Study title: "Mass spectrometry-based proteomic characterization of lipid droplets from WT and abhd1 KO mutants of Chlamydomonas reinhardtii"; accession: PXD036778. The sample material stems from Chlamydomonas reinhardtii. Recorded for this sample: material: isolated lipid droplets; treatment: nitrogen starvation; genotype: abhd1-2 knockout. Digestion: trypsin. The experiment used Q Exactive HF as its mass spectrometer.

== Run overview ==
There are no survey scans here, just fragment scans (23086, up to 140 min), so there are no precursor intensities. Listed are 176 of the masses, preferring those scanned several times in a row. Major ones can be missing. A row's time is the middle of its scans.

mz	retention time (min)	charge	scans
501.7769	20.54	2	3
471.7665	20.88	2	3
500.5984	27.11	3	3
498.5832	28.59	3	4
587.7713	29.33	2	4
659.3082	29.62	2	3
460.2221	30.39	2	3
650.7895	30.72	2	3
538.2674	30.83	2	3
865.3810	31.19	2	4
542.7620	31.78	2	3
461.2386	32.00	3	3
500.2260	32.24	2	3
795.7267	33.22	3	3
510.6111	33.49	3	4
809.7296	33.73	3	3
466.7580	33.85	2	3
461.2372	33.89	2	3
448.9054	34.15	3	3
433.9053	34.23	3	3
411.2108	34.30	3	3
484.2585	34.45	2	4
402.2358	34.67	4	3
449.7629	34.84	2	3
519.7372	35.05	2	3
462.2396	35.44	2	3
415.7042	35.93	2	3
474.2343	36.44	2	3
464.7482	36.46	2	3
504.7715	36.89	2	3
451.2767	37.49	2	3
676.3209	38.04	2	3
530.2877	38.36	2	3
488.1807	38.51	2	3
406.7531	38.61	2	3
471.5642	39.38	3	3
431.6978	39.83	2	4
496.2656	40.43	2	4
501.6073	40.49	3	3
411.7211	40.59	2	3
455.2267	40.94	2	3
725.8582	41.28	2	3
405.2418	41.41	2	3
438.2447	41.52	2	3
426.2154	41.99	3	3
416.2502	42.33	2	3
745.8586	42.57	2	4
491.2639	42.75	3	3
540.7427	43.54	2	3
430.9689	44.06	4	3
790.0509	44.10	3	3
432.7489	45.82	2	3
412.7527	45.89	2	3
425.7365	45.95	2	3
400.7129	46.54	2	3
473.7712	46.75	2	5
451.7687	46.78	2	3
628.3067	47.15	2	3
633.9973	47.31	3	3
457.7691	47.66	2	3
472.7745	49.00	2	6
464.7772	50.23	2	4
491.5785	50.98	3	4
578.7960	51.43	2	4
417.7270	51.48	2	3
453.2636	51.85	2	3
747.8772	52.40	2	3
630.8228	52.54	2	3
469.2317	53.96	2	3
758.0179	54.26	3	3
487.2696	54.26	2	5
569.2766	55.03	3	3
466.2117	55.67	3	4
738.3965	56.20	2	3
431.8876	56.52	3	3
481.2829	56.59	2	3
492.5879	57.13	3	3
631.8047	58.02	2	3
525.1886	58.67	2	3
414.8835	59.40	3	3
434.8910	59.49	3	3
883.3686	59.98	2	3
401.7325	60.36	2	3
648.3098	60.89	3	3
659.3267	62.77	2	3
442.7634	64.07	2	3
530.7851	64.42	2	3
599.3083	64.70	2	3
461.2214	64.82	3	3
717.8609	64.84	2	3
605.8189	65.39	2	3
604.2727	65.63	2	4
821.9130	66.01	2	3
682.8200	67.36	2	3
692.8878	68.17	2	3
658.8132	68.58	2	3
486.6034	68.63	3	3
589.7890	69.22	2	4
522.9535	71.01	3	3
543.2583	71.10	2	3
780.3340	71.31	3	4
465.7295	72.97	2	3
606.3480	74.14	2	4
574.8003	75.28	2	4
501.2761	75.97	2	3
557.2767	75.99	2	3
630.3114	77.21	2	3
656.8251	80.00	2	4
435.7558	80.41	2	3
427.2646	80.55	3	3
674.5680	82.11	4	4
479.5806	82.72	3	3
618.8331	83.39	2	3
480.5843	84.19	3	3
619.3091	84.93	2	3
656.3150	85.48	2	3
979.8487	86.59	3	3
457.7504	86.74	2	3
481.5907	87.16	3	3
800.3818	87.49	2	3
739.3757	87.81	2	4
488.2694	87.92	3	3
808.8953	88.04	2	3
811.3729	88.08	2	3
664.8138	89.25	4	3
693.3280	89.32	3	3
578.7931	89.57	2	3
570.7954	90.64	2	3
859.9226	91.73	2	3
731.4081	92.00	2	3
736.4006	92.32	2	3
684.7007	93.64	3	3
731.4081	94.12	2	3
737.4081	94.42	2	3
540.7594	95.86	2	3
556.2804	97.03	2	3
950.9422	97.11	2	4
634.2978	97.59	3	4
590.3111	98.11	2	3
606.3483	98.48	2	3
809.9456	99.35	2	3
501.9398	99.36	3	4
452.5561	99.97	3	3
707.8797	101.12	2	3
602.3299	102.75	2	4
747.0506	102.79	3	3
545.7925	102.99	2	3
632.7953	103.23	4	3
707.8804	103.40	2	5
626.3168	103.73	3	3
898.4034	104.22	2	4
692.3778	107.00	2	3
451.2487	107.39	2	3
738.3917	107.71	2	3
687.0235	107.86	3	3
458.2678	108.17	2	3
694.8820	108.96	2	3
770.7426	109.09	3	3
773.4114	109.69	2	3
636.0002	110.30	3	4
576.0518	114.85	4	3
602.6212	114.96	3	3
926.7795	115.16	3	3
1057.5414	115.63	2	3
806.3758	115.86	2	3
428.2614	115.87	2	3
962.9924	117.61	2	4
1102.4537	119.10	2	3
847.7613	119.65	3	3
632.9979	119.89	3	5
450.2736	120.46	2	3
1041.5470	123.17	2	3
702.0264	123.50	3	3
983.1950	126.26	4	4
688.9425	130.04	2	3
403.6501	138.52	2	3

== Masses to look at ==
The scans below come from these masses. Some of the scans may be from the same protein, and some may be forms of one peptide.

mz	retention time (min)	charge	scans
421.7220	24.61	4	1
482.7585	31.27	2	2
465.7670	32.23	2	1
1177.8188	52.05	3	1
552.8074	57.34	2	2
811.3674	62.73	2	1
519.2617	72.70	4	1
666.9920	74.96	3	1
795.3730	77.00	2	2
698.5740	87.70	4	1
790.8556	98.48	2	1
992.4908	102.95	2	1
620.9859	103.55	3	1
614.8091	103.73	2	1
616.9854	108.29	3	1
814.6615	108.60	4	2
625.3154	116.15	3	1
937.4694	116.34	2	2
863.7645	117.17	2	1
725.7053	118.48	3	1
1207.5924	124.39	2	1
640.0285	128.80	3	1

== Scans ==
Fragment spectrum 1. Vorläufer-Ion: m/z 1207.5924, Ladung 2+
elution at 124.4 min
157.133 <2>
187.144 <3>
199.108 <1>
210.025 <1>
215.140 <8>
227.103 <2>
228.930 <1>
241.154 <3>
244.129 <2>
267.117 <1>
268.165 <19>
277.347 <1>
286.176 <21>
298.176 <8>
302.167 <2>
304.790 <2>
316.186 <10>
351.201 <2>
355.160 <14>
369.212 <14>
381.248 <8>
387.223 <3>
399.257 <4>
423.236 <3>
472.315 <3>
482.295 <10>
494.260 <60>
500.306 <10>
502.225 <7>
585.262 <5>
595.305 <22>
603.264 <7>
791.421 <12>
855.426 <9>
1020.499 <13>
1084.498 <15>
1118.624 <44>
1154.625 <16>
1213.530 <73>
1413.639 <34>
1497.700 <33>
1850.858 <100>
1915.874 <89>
Candidate sequences:
1. AITLTPEQFTVENDLM(+15.99)TPSYK - 0.90
Ion assignments: y10 1213.530 | y4 494.260 | y12 1413.639 | y5 595.305 | b3 286.176 | b3-18 268.165 | y9 1084.498 | PEQ internal 355.160 | y9-64 1020.499 | b5 500.306 | b5-18 482.295 | TLT internal 316.186 | y7 855.426 | b4-18 381.248 | TLT-18 internal 298.176 | IT internal 215.140 | PEQF internal 502.225 | b4 399.257 | IT-28 internal 187.144 | a5 472.315 | a2 157.133 | PE internal 227.103 | TP internal 199.108

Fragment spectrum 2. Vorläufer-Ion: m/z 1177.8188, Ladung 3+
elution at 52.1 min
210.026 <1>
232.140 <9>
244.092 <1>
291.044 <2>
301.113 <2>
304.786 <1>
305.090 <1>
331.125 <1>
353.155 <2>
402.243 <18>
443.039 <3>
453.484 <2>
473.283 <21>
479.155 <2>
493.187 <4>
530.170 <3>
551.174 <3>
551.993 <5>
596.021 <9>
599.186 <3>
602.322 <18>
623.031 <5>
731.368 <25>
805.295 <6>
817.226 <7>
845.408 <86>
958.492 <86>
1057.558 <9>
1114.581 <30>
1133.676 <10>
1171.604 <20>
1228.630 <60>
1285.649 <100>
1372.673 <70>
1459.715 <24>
Candidate sequences:
1. C(+57.02)GSSSSSSGSSSSSGSSSSSSSSSSSGGGGVLNEEAGLGR - 0.90
Ion assignments: y14 1285.649 | y9 958.492 | y8 845.408 | y15 1372.673 | y13 1228.630 | y11 1114.581 | y7 731.368 | y16 1459.715 | y5 473.283 | y12 1171.604 | y4 402.243 | y6 602.322 | y2 232.140 | y10 1057.558 | b5 479.155 | NE internal 244.092 | b3 305.090

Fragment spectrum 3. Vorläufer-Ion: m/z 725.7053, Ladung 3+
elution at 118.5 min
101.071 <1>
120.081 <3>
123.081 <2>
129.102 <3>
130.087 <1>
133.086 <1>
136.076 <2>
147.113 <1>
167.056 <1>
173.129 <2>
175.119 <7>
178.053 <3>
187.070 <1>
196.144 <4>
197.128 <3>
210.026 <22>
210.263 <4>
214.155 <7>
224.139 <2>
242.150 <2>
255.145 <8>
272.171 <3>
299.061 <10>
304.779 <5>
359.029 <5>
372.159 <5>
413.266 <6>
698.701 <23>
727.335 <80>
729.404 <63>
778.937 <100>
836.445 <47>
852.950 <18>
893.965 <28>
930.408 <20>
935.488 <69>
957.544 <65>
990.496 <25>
Candidate sequences:
1. QLM(+15.99)DDVC(+57.02)ALRPTLFAGVPR - 0.90
Ion assignments: y14^2+ 778.937 | y9 957.544 | y13^2+ 729.404 | y15^2+ 836.445 | y16^2+ 893.965 | y2-17 255.145 | y1 175.119 | a2 214.155 | b3-17 372.159 | y2 272.171 | imm. F 120.081 | VP internal 197.128 | b2-18 224.139 | b2 242.150 | a1 101.071

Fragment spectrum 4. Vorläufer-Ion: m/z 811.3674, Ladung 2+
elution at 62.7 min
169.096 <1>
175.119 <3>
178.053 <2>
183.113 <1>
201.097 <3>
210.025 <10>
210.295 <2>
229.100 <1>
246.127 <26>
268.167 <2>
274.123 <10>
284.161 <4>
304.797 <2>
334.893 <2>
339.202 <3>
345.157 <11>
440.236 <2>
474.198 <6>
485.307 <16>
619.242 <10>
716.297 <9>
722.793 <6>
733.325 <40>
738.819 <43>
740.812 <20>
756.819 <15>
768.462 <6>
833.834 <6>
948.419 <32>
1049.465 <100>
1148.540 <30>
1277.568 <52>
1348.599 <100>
Candidate sequences:
1. C(+57.02)IAEVTNTPW(+31.99)NER - 0.85
2. another sequence or form - 0.15
Ion assignments: y11 1348.599 | y8 1049.465 | y10 1277.568 | y5 733.325 | y7 948.419 | y9 1148.540 | a2 246.127 | b3 345.157 | b2 274.123 | y4-17 619.242 | y5-17 716.297 | b4 474.198 | y1 175.119

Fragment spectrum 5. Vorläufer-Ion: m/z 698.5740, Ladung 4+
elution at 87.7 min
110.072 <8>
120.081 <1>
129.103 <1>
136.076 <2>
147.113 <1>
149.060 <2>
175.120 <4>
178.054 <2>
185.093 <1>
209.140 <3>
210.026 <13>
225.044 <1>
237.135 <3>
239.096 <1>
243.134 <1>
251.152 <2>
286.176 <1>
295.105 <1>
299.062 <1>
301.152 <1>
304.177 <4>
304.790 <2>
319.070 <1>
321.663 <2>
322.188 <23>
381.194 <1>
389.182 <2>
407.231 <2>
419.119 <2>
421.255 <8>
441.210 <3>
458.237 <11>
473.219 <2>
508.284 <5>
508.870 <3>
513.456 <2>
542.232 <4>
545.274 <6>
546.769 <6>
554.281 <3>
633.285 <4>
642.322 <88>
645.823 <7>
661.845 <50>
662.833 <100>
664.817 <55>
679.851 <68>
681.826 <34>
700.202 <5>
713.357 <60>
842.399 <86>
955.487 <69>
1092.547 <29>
Candidate sequences:
1. ALHVSPFM(+15.99)DM(+15.99)HNTWHLEAPSPGER - 0.90
Ion assignments: y6 642.322 | y8 842.399 | y9 955.487 | y7 713.357 | y12-17^2+ 681.826 | y10 1092.547 | b3 322.188 | y4 458.237 | imm. H 110.072 | b4 421.255 | y5 545.274 | y10^2+ 546.769 | b5 508.284 | b3-18 304.177 | y1 175.120 | HV-28 internal 209.140 | HV internal 237.135 | y4-17 441.210 | y6^2+ 321.663 | LH internal 251.152 | imm. F 120.081 | SP internal 185.093 | LE internal 243.134

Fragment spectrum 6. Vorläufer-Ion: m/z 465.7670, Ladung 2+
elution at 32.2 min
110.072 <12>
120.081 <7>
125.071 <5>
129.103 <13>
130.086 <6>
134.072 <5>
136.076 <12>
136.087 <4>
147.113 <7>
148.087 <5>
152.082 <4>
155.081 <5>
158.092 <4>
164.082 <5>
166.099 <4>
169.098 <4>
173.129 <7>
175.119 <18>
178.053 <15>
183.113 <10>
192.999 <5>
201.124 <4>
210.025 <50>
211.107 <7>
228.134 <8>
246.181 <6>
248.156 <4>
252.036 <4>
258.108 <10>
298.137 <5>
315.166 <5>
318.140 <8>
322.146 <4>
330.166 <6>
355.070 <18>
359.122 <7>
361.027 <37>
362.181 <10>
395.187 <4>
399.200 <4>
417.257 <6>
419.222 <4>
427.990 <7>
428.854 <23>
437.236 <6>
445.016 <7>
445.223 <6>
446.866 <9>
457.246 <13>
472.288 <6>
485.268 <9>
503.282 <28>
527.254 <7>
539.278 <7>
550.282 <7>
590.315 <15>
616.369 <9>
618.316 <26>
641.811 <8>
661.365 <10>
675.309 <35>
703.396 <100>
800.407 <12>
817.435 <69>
Candidate sequences:
1. LNSLEQVK - 0.99
Ion assignments: y6 703.396 | y7 817.435 | y4 503.282 | y1-18 129.103 | p-17^2+ 457.246 | y7-17 800.407 | y4-18 485.268 | y5 616.369 | b2 228.134 | b2-17 211.107 | y1 147.113 | b5-18 539.278 | SLE internal 330.166 | y2 246.181 | y1-17 130.086 | b3-17 298.137 | b3 315.166

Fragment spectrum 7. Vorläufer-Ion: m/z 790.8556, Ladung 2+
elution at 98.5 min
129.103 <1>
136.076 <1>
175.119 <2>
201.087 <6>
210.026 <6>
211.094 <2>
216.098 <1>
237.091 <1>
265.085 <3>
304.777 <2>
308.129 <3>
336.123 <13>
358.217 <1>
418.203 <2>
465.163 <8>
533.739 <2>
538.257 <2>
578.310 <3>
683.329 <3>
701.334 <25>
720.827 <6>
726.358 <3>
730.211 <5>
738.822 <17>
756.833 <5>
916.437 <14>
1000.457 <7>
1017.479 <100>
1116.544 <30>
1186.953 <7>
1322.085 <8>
Candidate sequences:
1. C(+47.98)IAEVTNTPWNER - 0.85
2. another sequence or form - 0.15
Ion assignments: y8 1017.479 | y9 1116.544 | y5 701.334 | y7 916.437 | b3 336.123 | b4 465.163 | y8-17 1000.457 | AE internal 201.087 | y5-18 683.329 | b2 265.085 | a3 308.129 | y1 175.119 | y3 418.203 | a2 237.091 | TN internal 216.098

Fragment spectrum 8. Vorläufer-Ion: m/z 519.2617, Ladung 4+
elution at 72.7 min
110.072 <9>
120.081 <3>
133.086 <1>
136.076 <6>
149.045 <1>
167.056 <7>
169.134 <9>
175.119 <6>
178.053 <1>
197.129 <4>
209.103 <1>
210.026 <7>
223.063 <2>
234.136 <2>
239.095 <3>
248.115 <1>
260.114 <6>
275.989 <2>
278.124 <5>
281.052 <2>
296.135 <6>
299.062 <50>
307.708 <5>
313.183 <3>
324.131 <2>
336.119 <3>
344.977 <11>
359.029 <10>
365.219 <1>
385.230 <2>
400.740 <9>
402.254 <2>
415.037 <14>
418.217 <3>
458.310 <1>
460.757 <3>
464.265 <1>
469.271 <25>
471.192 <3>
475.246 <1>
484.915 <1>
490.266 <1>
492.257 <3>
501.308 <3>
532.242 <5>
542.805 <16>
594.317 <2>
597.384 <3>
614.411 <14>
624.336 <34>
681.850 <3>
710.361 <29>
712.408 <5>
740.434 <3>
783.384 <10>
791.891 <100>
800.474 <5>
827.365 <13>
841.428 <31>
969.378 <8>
Candidate sequences:
1. ASHPVYGDYFHADLVARR - 0.99
Ion assignments: y13^2+ 791.891 | y10^2+ 624.336 | y14^2+ 841.428 | y12^2+ 710.361 | y8^2+ 469.271 | y9^2+ 542.805 | y5 614.411 | b8 827.365 | y13-17^2+ 783.384 | y7^2+ 400.740 | imm. H 110.072 | PV-28 internal 169.134 | imm. Y 136.076 | b3 296.135 | y1 175.119 | PVYGD internal 532.242 | b3-18 278.124 | y6-17 712.408 | y7 800.474 | y5^2+ 307.708 | PV internal 197.129 | YGD internal 336.119 | imm. F 120.081 | y5-17 597.384 | y11^2+ 681.850 | y8^3+ 313.183 | b5 492.257 | y8-17^2+ 460.757 | y3-17 385.230 | y3 402.254 | HAD internal 324.131 | a5 464.265 | HA internal 209.103 | y6^2+ 365.219

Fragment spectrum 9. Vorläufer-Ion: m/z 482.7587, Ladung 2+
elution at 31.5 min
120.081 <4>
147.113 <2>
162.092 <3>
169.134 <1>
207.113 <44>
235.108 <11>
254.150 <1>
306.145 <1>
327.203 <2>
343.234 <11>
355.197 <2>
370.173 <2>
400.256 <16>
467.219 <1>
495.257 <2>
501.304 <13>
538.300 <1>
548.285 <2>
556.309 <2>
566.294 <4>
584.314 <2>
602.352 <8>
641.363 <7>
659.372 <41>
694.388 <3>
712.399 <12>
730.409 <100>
Candidate sequences:
1. SFAGTTGPVK - 0.99
Ion assignments: y8 730.409 | a2 207.113 | y7 659.372 | y4 400.256 | y5 501.304 | y8-18 712.399 | b2 235.108 | y3 343.234 | y6 602.352 | y7-18 641.363 | imm. F 120.081 | y1 147.113 | TGPV internal 355.197 | GPV internal 254.150 | b3 306.145

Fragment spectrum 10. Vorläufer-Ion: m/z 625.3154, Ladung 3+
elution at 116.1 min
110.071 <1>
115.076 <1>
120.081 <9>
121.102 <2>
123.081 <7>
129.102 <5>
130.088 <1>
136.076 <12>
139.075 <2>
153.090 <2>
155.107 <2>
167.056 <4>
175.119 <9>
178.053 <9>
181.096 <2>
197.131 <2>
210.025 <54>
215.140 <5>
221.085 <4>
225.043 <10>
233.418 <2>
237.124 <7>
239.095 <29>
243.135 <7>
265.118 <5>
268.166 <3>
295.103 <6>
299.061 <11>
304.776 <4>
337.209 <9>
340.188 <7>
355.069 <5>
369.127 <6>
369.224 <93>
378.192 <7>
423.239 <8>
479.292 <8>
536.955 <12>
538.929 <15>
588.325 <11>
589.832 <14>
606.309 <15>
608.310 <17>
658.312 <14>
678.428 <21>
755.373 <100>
Candidate sequences:
1. LEAVPELGYFPSSDPPR - 0.90
Ion assignments: y7 755.373 | y3 369.224 | y6 658.312 | imm. Y 136.076 | y1 175.119 | imm. F 120.081 | PEL internal 340.188 | y7^2+ 378.192 | b2 243.135 | a2 215.140 | AVP internal 268.166 | VP internal 197.131

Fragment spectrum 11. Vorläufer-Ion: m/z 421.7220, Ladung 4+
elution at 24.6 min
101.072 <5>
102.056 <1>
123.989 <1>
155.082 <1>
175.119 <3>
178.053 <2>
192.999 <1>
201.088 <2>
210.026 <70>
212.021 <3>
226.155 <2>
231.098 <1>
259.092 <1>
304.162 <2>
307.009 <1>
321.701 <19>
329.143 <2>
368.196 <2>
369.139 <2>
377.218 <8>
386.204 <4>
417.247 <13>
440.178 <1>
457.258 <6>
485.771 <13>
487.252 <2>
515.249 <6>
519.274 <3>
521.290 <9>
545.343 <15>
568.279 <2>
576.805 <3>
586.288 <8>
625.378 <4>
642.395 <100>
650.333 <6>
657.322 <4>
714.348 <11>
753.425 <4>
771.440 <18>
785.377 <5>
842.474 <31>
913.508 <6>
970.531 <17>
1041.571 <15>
Candidate sequences:
1. GAGAKEEAGAAEPKLER - 0.99
Ion assignments: y5 642.395 | y7 842.474 | y5^2+ 321.701 | y6 771.440 | y9 970.531 | y10 1041.571 | y4 545.343 | y3 417.247 | y9^2+ 485.771 | b8 714.348 | y10^2+ 521.290 | y6-18^2+ 377.218 | y8^2+ 457.258 | y8 913.508 | y12^2+ 650.333 | a2 101.072 | GAKE internal 386.204 | y6-18 753.425 | y11-18^2+ 576.805 | y1 175.119 | y15^3+ 519.274 | PK internal 226.155 | b5-17 368.196 | y2 304.162 | EA internal 201.088 | imm. E 102.056 | EE internal 259.092 | EE-28 internal 231.098

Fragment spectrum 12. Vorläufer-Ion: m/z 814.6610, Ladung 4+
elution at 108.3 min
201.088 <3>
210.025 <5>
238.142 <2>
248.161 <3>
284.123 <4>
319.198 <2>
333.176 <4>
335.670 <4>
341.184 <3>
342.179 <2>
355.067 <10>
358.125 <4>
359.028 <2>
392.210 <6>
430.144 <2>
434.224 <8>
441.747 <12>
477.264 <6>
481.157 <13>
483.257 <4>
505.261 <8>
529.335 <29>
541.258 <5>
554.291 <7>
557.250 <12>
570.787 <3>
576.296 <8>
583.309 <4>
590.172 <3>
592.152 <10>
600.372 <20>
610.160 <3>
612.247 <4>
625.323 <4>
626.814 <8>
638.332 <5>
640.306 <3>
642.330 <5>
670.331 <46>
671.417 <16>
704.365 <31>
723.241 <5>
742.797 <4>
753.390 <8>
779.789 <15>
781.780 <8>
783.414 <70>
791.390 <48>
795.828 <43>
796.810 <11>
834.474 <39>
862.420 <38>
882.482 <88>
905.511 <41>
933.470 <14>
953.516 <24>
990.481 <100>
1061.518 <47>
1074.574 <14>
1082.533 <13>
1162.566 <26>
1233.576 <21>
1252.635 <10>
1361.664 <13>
Candidate sequences:
1. HYQQLLVAETSPTAAAAAAGAATAGAASGAAATGEK - 0.90
Ion assignments: y12 990.481 | b7 882.482 | b6 783.414 | y9 791.390 | y13 1061.518 | b5 670.331 | y10 862.420 | y8 704.365 | y14 1162.566 | b8 953.516 | y11 933.470 | y17 1361.664 | b7^2+ 441.747 | b4 557.250 | b11-18 1252.635 | y4 434.224 | y5 505.261 | b11-18^2+ 626.814 | y6 576.296 | b8^2+ 477.264 | b6^2+ 392.210 | b5^2+ 335.670 | PTAAAA internal 483.257 | b10-18^2+ 583.309 | y3 333.176 | AE internal 201.088 | PTAA internal 341.184

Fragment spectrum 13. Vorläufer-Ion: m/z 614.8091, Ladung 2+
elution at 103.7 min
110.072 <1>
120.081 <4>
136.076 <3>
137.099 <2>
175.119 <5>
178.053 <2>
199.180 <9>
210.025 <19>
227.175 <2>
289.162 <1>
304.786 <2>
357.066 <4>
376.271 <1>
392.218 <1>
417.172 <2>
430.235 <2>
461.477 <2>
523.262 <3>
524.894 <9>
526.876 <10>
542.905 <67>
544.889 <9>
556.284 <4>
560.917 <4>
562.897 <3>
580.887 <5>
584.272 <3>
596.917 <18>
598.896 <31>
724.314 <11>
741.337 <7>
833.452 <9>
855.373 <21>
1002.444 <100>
Candidate sequences:
1. LIFNW(+31.99)AYNR - 0.90
Ion assignments: y7 1002.444 | y6 855.373 | y5-17 724.314 | a2 199.180 | y5 741.337 | y1 175.119 | imm. F 120.081 | y4 523.262 | imm. Y 136.076 | b2 227.175 | y2 289.162

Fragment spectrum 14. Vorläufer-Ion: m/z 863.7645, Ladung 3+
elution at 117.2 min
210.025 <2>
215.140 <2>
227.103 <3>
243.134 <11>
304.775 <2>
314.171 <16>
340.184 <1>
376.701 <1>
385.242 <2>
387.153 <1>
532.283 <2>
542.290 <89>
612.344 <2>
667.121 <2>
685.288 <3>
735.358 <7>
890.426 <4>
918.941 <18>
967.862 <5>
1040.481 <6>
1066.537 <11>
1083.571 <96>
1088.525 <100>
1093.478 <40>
Candidate sequences:
1. LEAVPELGYFPSSDPPRGEVC(+57.02)IR with an M+1 precursor - 0.90
Ion assignments: y19^2+ 1088.525 | y9 1083.571 | y9^2+ 542.290 | y16^2+ 918.941 | b3 314.171 | y9-17 1066.537 | b2 243.134 | y13^2+ 735.358 | y15^2+ 890.426 | PE internal 227.103 | a2 215.140 | PEL internal 340.184 | PSSD internal 387.153

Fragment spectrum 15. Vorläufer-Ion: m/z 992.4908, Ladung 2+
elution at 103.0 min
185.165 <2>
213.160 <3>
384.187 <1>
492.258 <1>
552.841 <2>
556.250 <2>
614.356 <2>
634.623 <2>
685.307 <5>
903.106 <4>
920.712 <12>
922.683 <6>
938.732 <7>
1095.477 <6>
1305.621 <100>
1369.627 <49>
Candidate sequences:
1. VLVSGSAPLSQQMESFM(+15.99)R with an M+1 precursor - 0.55
2. VLVSGSAPLSQQM(+15.99)ESFMR with an M+1 precursor - 0.05
3. another sequence or form - 0.40
Too few site-determining ions to place the modification firmly.
Ion assignments (top candidate): y11-64 1305.621 | y11 1369.627 | y5 685.307 | b2 213.160 | y4 556.250 | b7 614.356 | a2 185.165 | y4-64 492.258

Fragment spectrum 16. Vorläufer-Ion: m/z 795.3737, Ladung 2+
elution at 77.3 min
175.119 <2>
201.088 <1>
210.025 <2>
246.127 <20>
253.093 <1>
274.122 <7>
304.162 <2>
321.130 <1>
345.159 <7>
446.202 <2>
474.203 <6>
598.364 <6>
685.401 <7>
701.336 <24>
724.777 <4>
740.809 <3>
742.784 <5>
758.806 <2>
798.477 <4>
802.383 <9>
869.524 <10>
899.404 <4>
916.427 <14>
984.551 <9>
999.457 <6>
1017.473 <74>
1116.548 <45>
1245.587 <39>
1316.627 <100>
Relative to scan 7, the neutral mass is about 9.04 Da heavier. The peaks in common include that scan's y1, y5, y7, y8 and y9. Shifted by that mass: that scan's b2 to 274.122, b3 to 345.159, b4 to 474.203.
Candidate sequences:
1. C(+57.02)IAEVTNTPWNER - 0.99
Ion assignments: y11 1316.627 | y8 1017.473 | y9 1116.548 | y10 1245.587 | y5 701.336 | a2 246.127 | y7 916.427 | y6 802.383 | b3 345.159 | b2 274.122 | b4 474.203 | y8-18 999.457 | y7-17 899.404 | y1 175.119 | y2 304.162 | AE internal 201.088

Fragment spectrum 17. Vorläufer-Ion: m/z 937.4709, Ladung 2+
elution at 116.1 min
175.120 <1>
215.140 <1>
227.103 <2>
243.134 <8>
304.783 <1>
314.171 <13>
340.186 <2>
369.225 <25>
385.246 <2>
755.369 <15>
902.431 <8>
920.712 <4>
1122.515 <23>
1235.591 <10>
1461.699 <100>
The same neutral mass as scan 10, at another charge and at about the same time. Recurring here: scan 10's b2, y1, y3 and y7.
Candidate sequences:
1. LEAVPELGYFPSSDPPR - 0.99
Ion assignments: y13 1461.699 | y3 369.225 | y10 1122.515 | y7 755.369 | b3 314.171 | b2 243.134 | y8 902.431 | PEL internal 340.186 | PE internal 227.103 | a2 215.140 | y1 175.120

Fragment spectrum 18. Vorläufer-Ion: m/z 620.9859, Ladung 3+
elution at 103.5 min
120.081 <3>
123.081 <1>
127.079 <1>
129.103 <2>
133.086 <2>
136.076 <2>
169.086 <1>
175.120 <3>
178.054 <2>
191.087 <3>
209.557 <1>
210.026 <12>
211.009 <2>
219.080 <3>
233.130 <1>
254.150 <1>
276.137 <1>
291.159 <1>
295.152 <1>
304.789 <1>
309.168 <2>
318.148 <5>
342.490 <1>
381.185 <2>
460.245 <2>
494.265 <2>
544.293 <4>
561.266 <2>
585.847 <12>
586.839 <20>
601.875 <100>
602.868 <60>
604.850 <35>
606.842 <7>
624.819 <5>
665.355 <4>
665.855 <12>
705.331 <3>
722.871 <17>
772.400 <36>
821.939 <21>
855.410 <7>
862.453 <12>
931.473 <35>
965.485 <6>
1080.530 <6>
Candidate sequences:
1. M(+15.99)AVVDLERPPAW(+15.99)FAAR - 0.35
2. another sequence or form - 0.65
Ion assignments: y13^2+ 772.400 | y8 931.473 | y14^2+ 821.939 | y12^2+ 722.871 | b3 318.148 | y11^2+ 665.355 | y9^2+ 544.293 | b2 219.080 | y1 175.120 | imm. F 120.081 | a2 191.087 | b3-64 254.150

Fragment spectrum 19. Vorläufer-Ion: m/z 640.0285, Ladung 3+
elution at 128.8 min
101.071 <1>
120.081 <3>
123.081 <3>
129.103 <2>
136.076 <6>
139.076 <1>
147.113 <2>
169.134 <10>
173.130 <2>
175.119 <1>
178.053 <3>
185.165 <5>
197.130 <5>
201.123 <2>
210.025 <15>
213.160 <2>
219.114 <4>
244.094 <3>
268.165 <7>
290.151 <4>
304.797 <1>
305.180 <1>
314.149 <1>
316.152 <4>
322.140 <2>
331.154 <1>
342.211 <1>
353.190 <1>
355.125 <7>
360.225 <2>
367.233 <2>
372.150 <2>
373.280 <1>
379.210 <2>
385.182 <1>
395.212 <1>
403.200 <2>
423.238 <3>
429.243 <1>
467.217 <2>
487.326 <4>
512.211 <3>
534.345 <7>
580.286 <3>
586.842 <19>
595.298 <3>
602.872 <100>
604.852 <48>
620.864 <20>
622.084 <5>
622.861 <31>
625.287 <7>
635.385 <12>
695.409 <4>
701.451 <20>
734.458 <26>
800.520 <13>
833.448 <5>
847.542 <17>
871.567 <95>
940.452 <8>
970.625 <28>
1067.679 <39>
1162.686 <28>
Candidate sequences:
1. QDQASIISDLLVFKNVK - 0.99
Ion assignments: y10 1162.686 | y6 734.458 | y7 847.542 | y5 635.385 | b3-17 355.125 | imm. F 120.081 | b2 244.094 | b5-18 512.211 | y3 360.225 | y1-18 129.103 | b3 372.150 | y1 147.113 | a1 101.071
Apparently also in the isolation window: LVPVAVTLNLLK (2+, m/z 640.42): b2 213.160 | y3 373.280 | y4 487.326 | y8 871.567 | y10 1067.679

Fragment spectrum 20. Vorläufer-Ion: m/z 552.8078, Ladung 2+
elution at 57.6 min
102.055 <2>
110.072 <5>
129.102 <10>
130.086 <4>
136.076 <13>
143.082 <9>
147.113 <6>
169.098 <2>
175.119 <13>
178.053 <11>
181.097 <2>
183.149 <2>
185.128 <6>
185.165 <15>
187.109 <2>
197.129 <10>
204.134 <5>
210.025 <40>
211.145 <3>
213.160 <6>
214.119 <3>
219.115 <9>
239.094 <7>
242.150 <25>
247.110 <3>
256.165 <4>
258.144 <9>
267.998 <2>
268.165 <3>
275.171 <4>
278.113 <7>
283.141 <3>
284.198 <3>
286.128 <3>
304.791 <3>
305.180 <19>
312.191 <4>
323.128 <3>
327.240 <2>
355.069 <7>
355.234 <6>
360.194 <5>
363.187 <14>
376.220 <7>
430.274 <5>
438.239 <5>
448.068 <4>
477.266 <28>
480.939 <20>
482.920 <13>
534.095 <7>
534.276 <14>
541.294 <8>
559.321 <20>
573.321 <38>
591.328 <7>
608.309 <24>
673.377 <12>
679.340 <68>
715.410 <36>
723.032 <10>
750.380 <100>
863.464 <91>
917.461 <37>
Candidate sequences:
1. AAVLAAMTATGK - 0.99
Ion assignments: y8 750.380 | y9 863.464 | y7 679.340 | y5 477.266 | b3 242.150 | y6 608.309 | y3 305.180 | VL-28 internal 185.165 | y1-18 129.102 | b2 143.082 | y4 376.220 | VL internal 213.160 | b4 355.234 | y1 147.113 | LA internal 185.128 | y2 204.134 | LAA internal 256.165 | y1-17 130.086 | AVL internal 284.198 | a4 327.240 | y2-17 187.109

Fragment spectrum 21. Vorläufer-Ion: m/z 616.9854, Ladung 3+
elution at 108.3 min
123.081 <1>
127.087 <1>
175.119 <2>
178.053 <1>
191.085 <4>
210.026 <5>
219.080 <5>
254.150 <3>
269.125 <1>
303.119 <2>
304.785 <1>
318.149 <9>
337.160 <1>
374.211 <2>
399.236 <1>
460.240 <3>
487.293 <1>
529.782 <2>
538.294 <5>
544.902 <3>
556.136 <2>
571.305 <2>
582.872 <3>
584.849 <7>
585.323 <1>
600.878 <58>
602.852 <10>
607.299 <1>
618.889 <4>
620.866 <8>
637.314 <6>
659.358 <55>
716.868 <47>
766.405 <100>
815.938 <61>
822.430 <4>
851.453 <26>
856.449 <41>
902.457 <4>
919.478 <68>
Candidate sequences:
1. M(+15.99)AVVDLERPPAW(+3.99)FAAR - 0.85
2. another sequence or form - 0.15
Ion assignments: y13^2+ 766.405 | y8 919.478 | y14^2+ 815.938 | y11^2+ 659.358 | y12^2+ 716.868 | y15^2+ 851.453 | b3 318.149 | y5-17 637.314 | b2 219.080 | y9^2+ 538.294 | y8-17 902.457 | a2 191.085 | y7 822.430 | b3-64 254.150 | y8^2+ 460.240 | y1 175.119 | y9-17^2+ 529.782 | LER internal 399.236

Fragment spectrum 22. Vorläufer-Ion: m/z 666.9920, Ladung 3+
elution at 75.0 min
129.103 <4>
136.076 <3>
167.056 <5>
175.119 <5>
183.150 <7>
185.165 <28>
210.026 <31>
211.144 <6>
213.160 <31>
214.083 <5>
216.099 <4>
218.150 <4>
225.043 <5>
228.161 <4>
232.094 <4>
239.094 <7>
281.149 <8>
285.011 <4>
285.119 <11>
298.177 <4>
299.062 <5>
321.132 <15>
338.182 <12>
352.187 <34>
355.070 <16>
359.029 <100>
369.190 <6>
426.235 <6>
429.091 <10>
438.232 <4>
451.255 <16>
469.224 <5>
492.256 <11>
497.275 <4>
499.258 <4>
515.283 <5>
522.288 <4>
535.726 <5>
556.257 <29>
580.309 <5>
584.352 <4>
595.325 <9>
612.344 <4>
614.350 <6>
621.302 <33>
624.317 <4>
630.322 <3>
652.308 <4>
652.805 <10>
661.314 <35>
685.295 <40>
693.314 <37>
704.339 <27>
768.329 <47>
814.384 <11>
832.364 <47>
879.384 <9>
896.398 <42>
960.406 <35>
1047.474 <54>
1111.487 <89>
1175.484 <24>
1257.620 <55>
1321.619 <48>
Candidate sequences:
1. VLVSGSAPLSQQM(+15.99)ESFM(+15.99)R - 0.90
Ion assignments: y9-64 1111.487 | y11-64 1321.619 | y7-64 896.398 | y5 685.295 | y11^2+ 693.314 | p-17^3+ 661.314 | y5-64 621.302 | b2 213.160 | y4 556.257 | a2 185.165 | y9 1175.484 | y4-64 492.256 | b7 614.350 | PLSQ internal 426.235 | y1 175.119 | y8-18^2+ 535.726 | y3 469.224 | SGS-18 internal 214.083 | PLS internal 298.177 | GSA internal 216.099 | SGS internal 232.094

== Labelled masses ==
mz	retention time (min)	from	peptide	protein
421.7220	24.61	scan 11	GAGAKEEAGAAEPKLER	DUF1365-domain-containing protein (A0A2K3DN87)
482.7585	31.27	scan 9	SFAGTTGPVK	DUF1365-domain-containing protein (A0A2K3DN87)
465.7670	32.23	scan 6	LNSLEQVK	Long-chain-fatty-acid--CoA ligase (A8JH58)
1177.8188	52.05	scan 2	C(+57.02)GSSSSSSGSSSSSGSSSSSSSSSSSGGGGVLNEEAGLGR	DUF1365-domain-containing protein (A0A2K3DN87)
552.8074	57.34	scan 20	AAVLAAMTATGK	Long-chain-fatty-acid--CoA ligase (A8JH58)
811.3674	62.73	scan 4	C(+57.02)IAEVTNTPW(+31.99)NER	DUF1365-domain-containing protein (A0A2K3DN87)
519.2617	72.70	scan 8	ASHPVYGDYFHADLVARR	DUF1365-domain-containing protein (A0A2K3DN87)
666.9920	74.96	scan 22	VLVSGSAPLSQQM(+15.99)ESFM(+15.99)R	Long-chain-fatty-acid--CoA ligase (A8JH58)
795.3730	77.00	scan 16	C(+57.02)IAEVTNTPWNER	DUF1365-domain-containing protein (A0A2K3DN87)
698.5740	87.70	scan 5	ALHVSPFM(+15.99)DM(+15.99)HNTWHLEAPSPGER	DUF1365-domain-containing protein (A0A2K3DN87)
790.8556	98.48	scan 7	C(+47.98)IAEVTNTPWNER	DUF1365-domain-containing protein (A0A2K3DN87)
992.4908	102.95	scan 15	VLVSGSAPLSQQMESFM(+15.99)R with an M+1 precursor (uncertain)	Long-chain-fatty-acid--CoA ligase (A8JH58), if the peptide is right
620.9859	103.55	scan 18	M(+15.99)AVVDLERPPAW(+15.99)FAAR (only a guess)	DUF1365-domain-containing protein (A0A2K3DN87), if the peptide is right
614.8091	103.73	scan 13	LIFNW(+31.99)AYNR	Long-chain-fatty-acid--CoA ligase (A8JH58)
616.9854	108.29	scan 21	M(+15.99)AVVDLERPPAW(+3.99)FAAR	DUF1365-domain-containing protein (A0A2K3DN87)
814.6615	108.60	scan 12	HYQQLLVAETSPTAAAAAAGAATAGAASGAAATGEK	DUF1365-domain-containing protein (A0A2K3DN87)
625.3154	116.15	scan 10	LEAVPELGYFPSSDPPR	Long-chain-fatty-acid--CoA ligase (A8JH58)
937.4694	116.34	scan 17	LEAVPELGYFPSSDPPR	Long-chain-fatty-acid--CoA ligase (A8JH58)
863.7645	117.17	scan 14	LEAVPELGYFPSSDPPRGEVC(+57.02)IR with an M+1 precursor	Long-chain-fatty-acid--CoA ligase (A8JH58)
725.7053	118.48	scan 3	QLM(+15.99)DDVC(+57.02)ALRPTLFAGVPR	Long-chain-fatty-acid--CoA ligase (A8JH58)
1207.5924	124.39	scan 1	AITLTPEQFTVENDLM(+15.99)TPSYK	Long-chain-fatty-acid--CoA ligase (A8JH58)
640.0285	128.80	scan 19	QDQASIISDLLVFKNVK	Long-chain-fatty-acid--CoA ligase (A8JH58)

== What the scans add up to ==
- Scans 1, 3, 6, 10, 13, 14, 17, 19, 20 and 22: 9 peptides of Long-chain-fatty-acid--CoA ligase (CHLRE_03g182050v5, A8JH58). These scans cover residues 298-316, 338-346, 357-373, 382-399, 444-466, 587-598 and 602-630 of its 667 residues. Scan 15 may belong here too.
- Scans 2, 4, 5, 7, 8, 9, 11, 12, 16 and 21: 8 peptides of DUF1365-domain-containing protein (CHLRE_06g269300v5, A0A2K3DN87). These scans cover residues 1-16, 29-38, 73-102, 117-140, 147-204 and 240-275 of its 359 residues. Scan 18 may belong here too.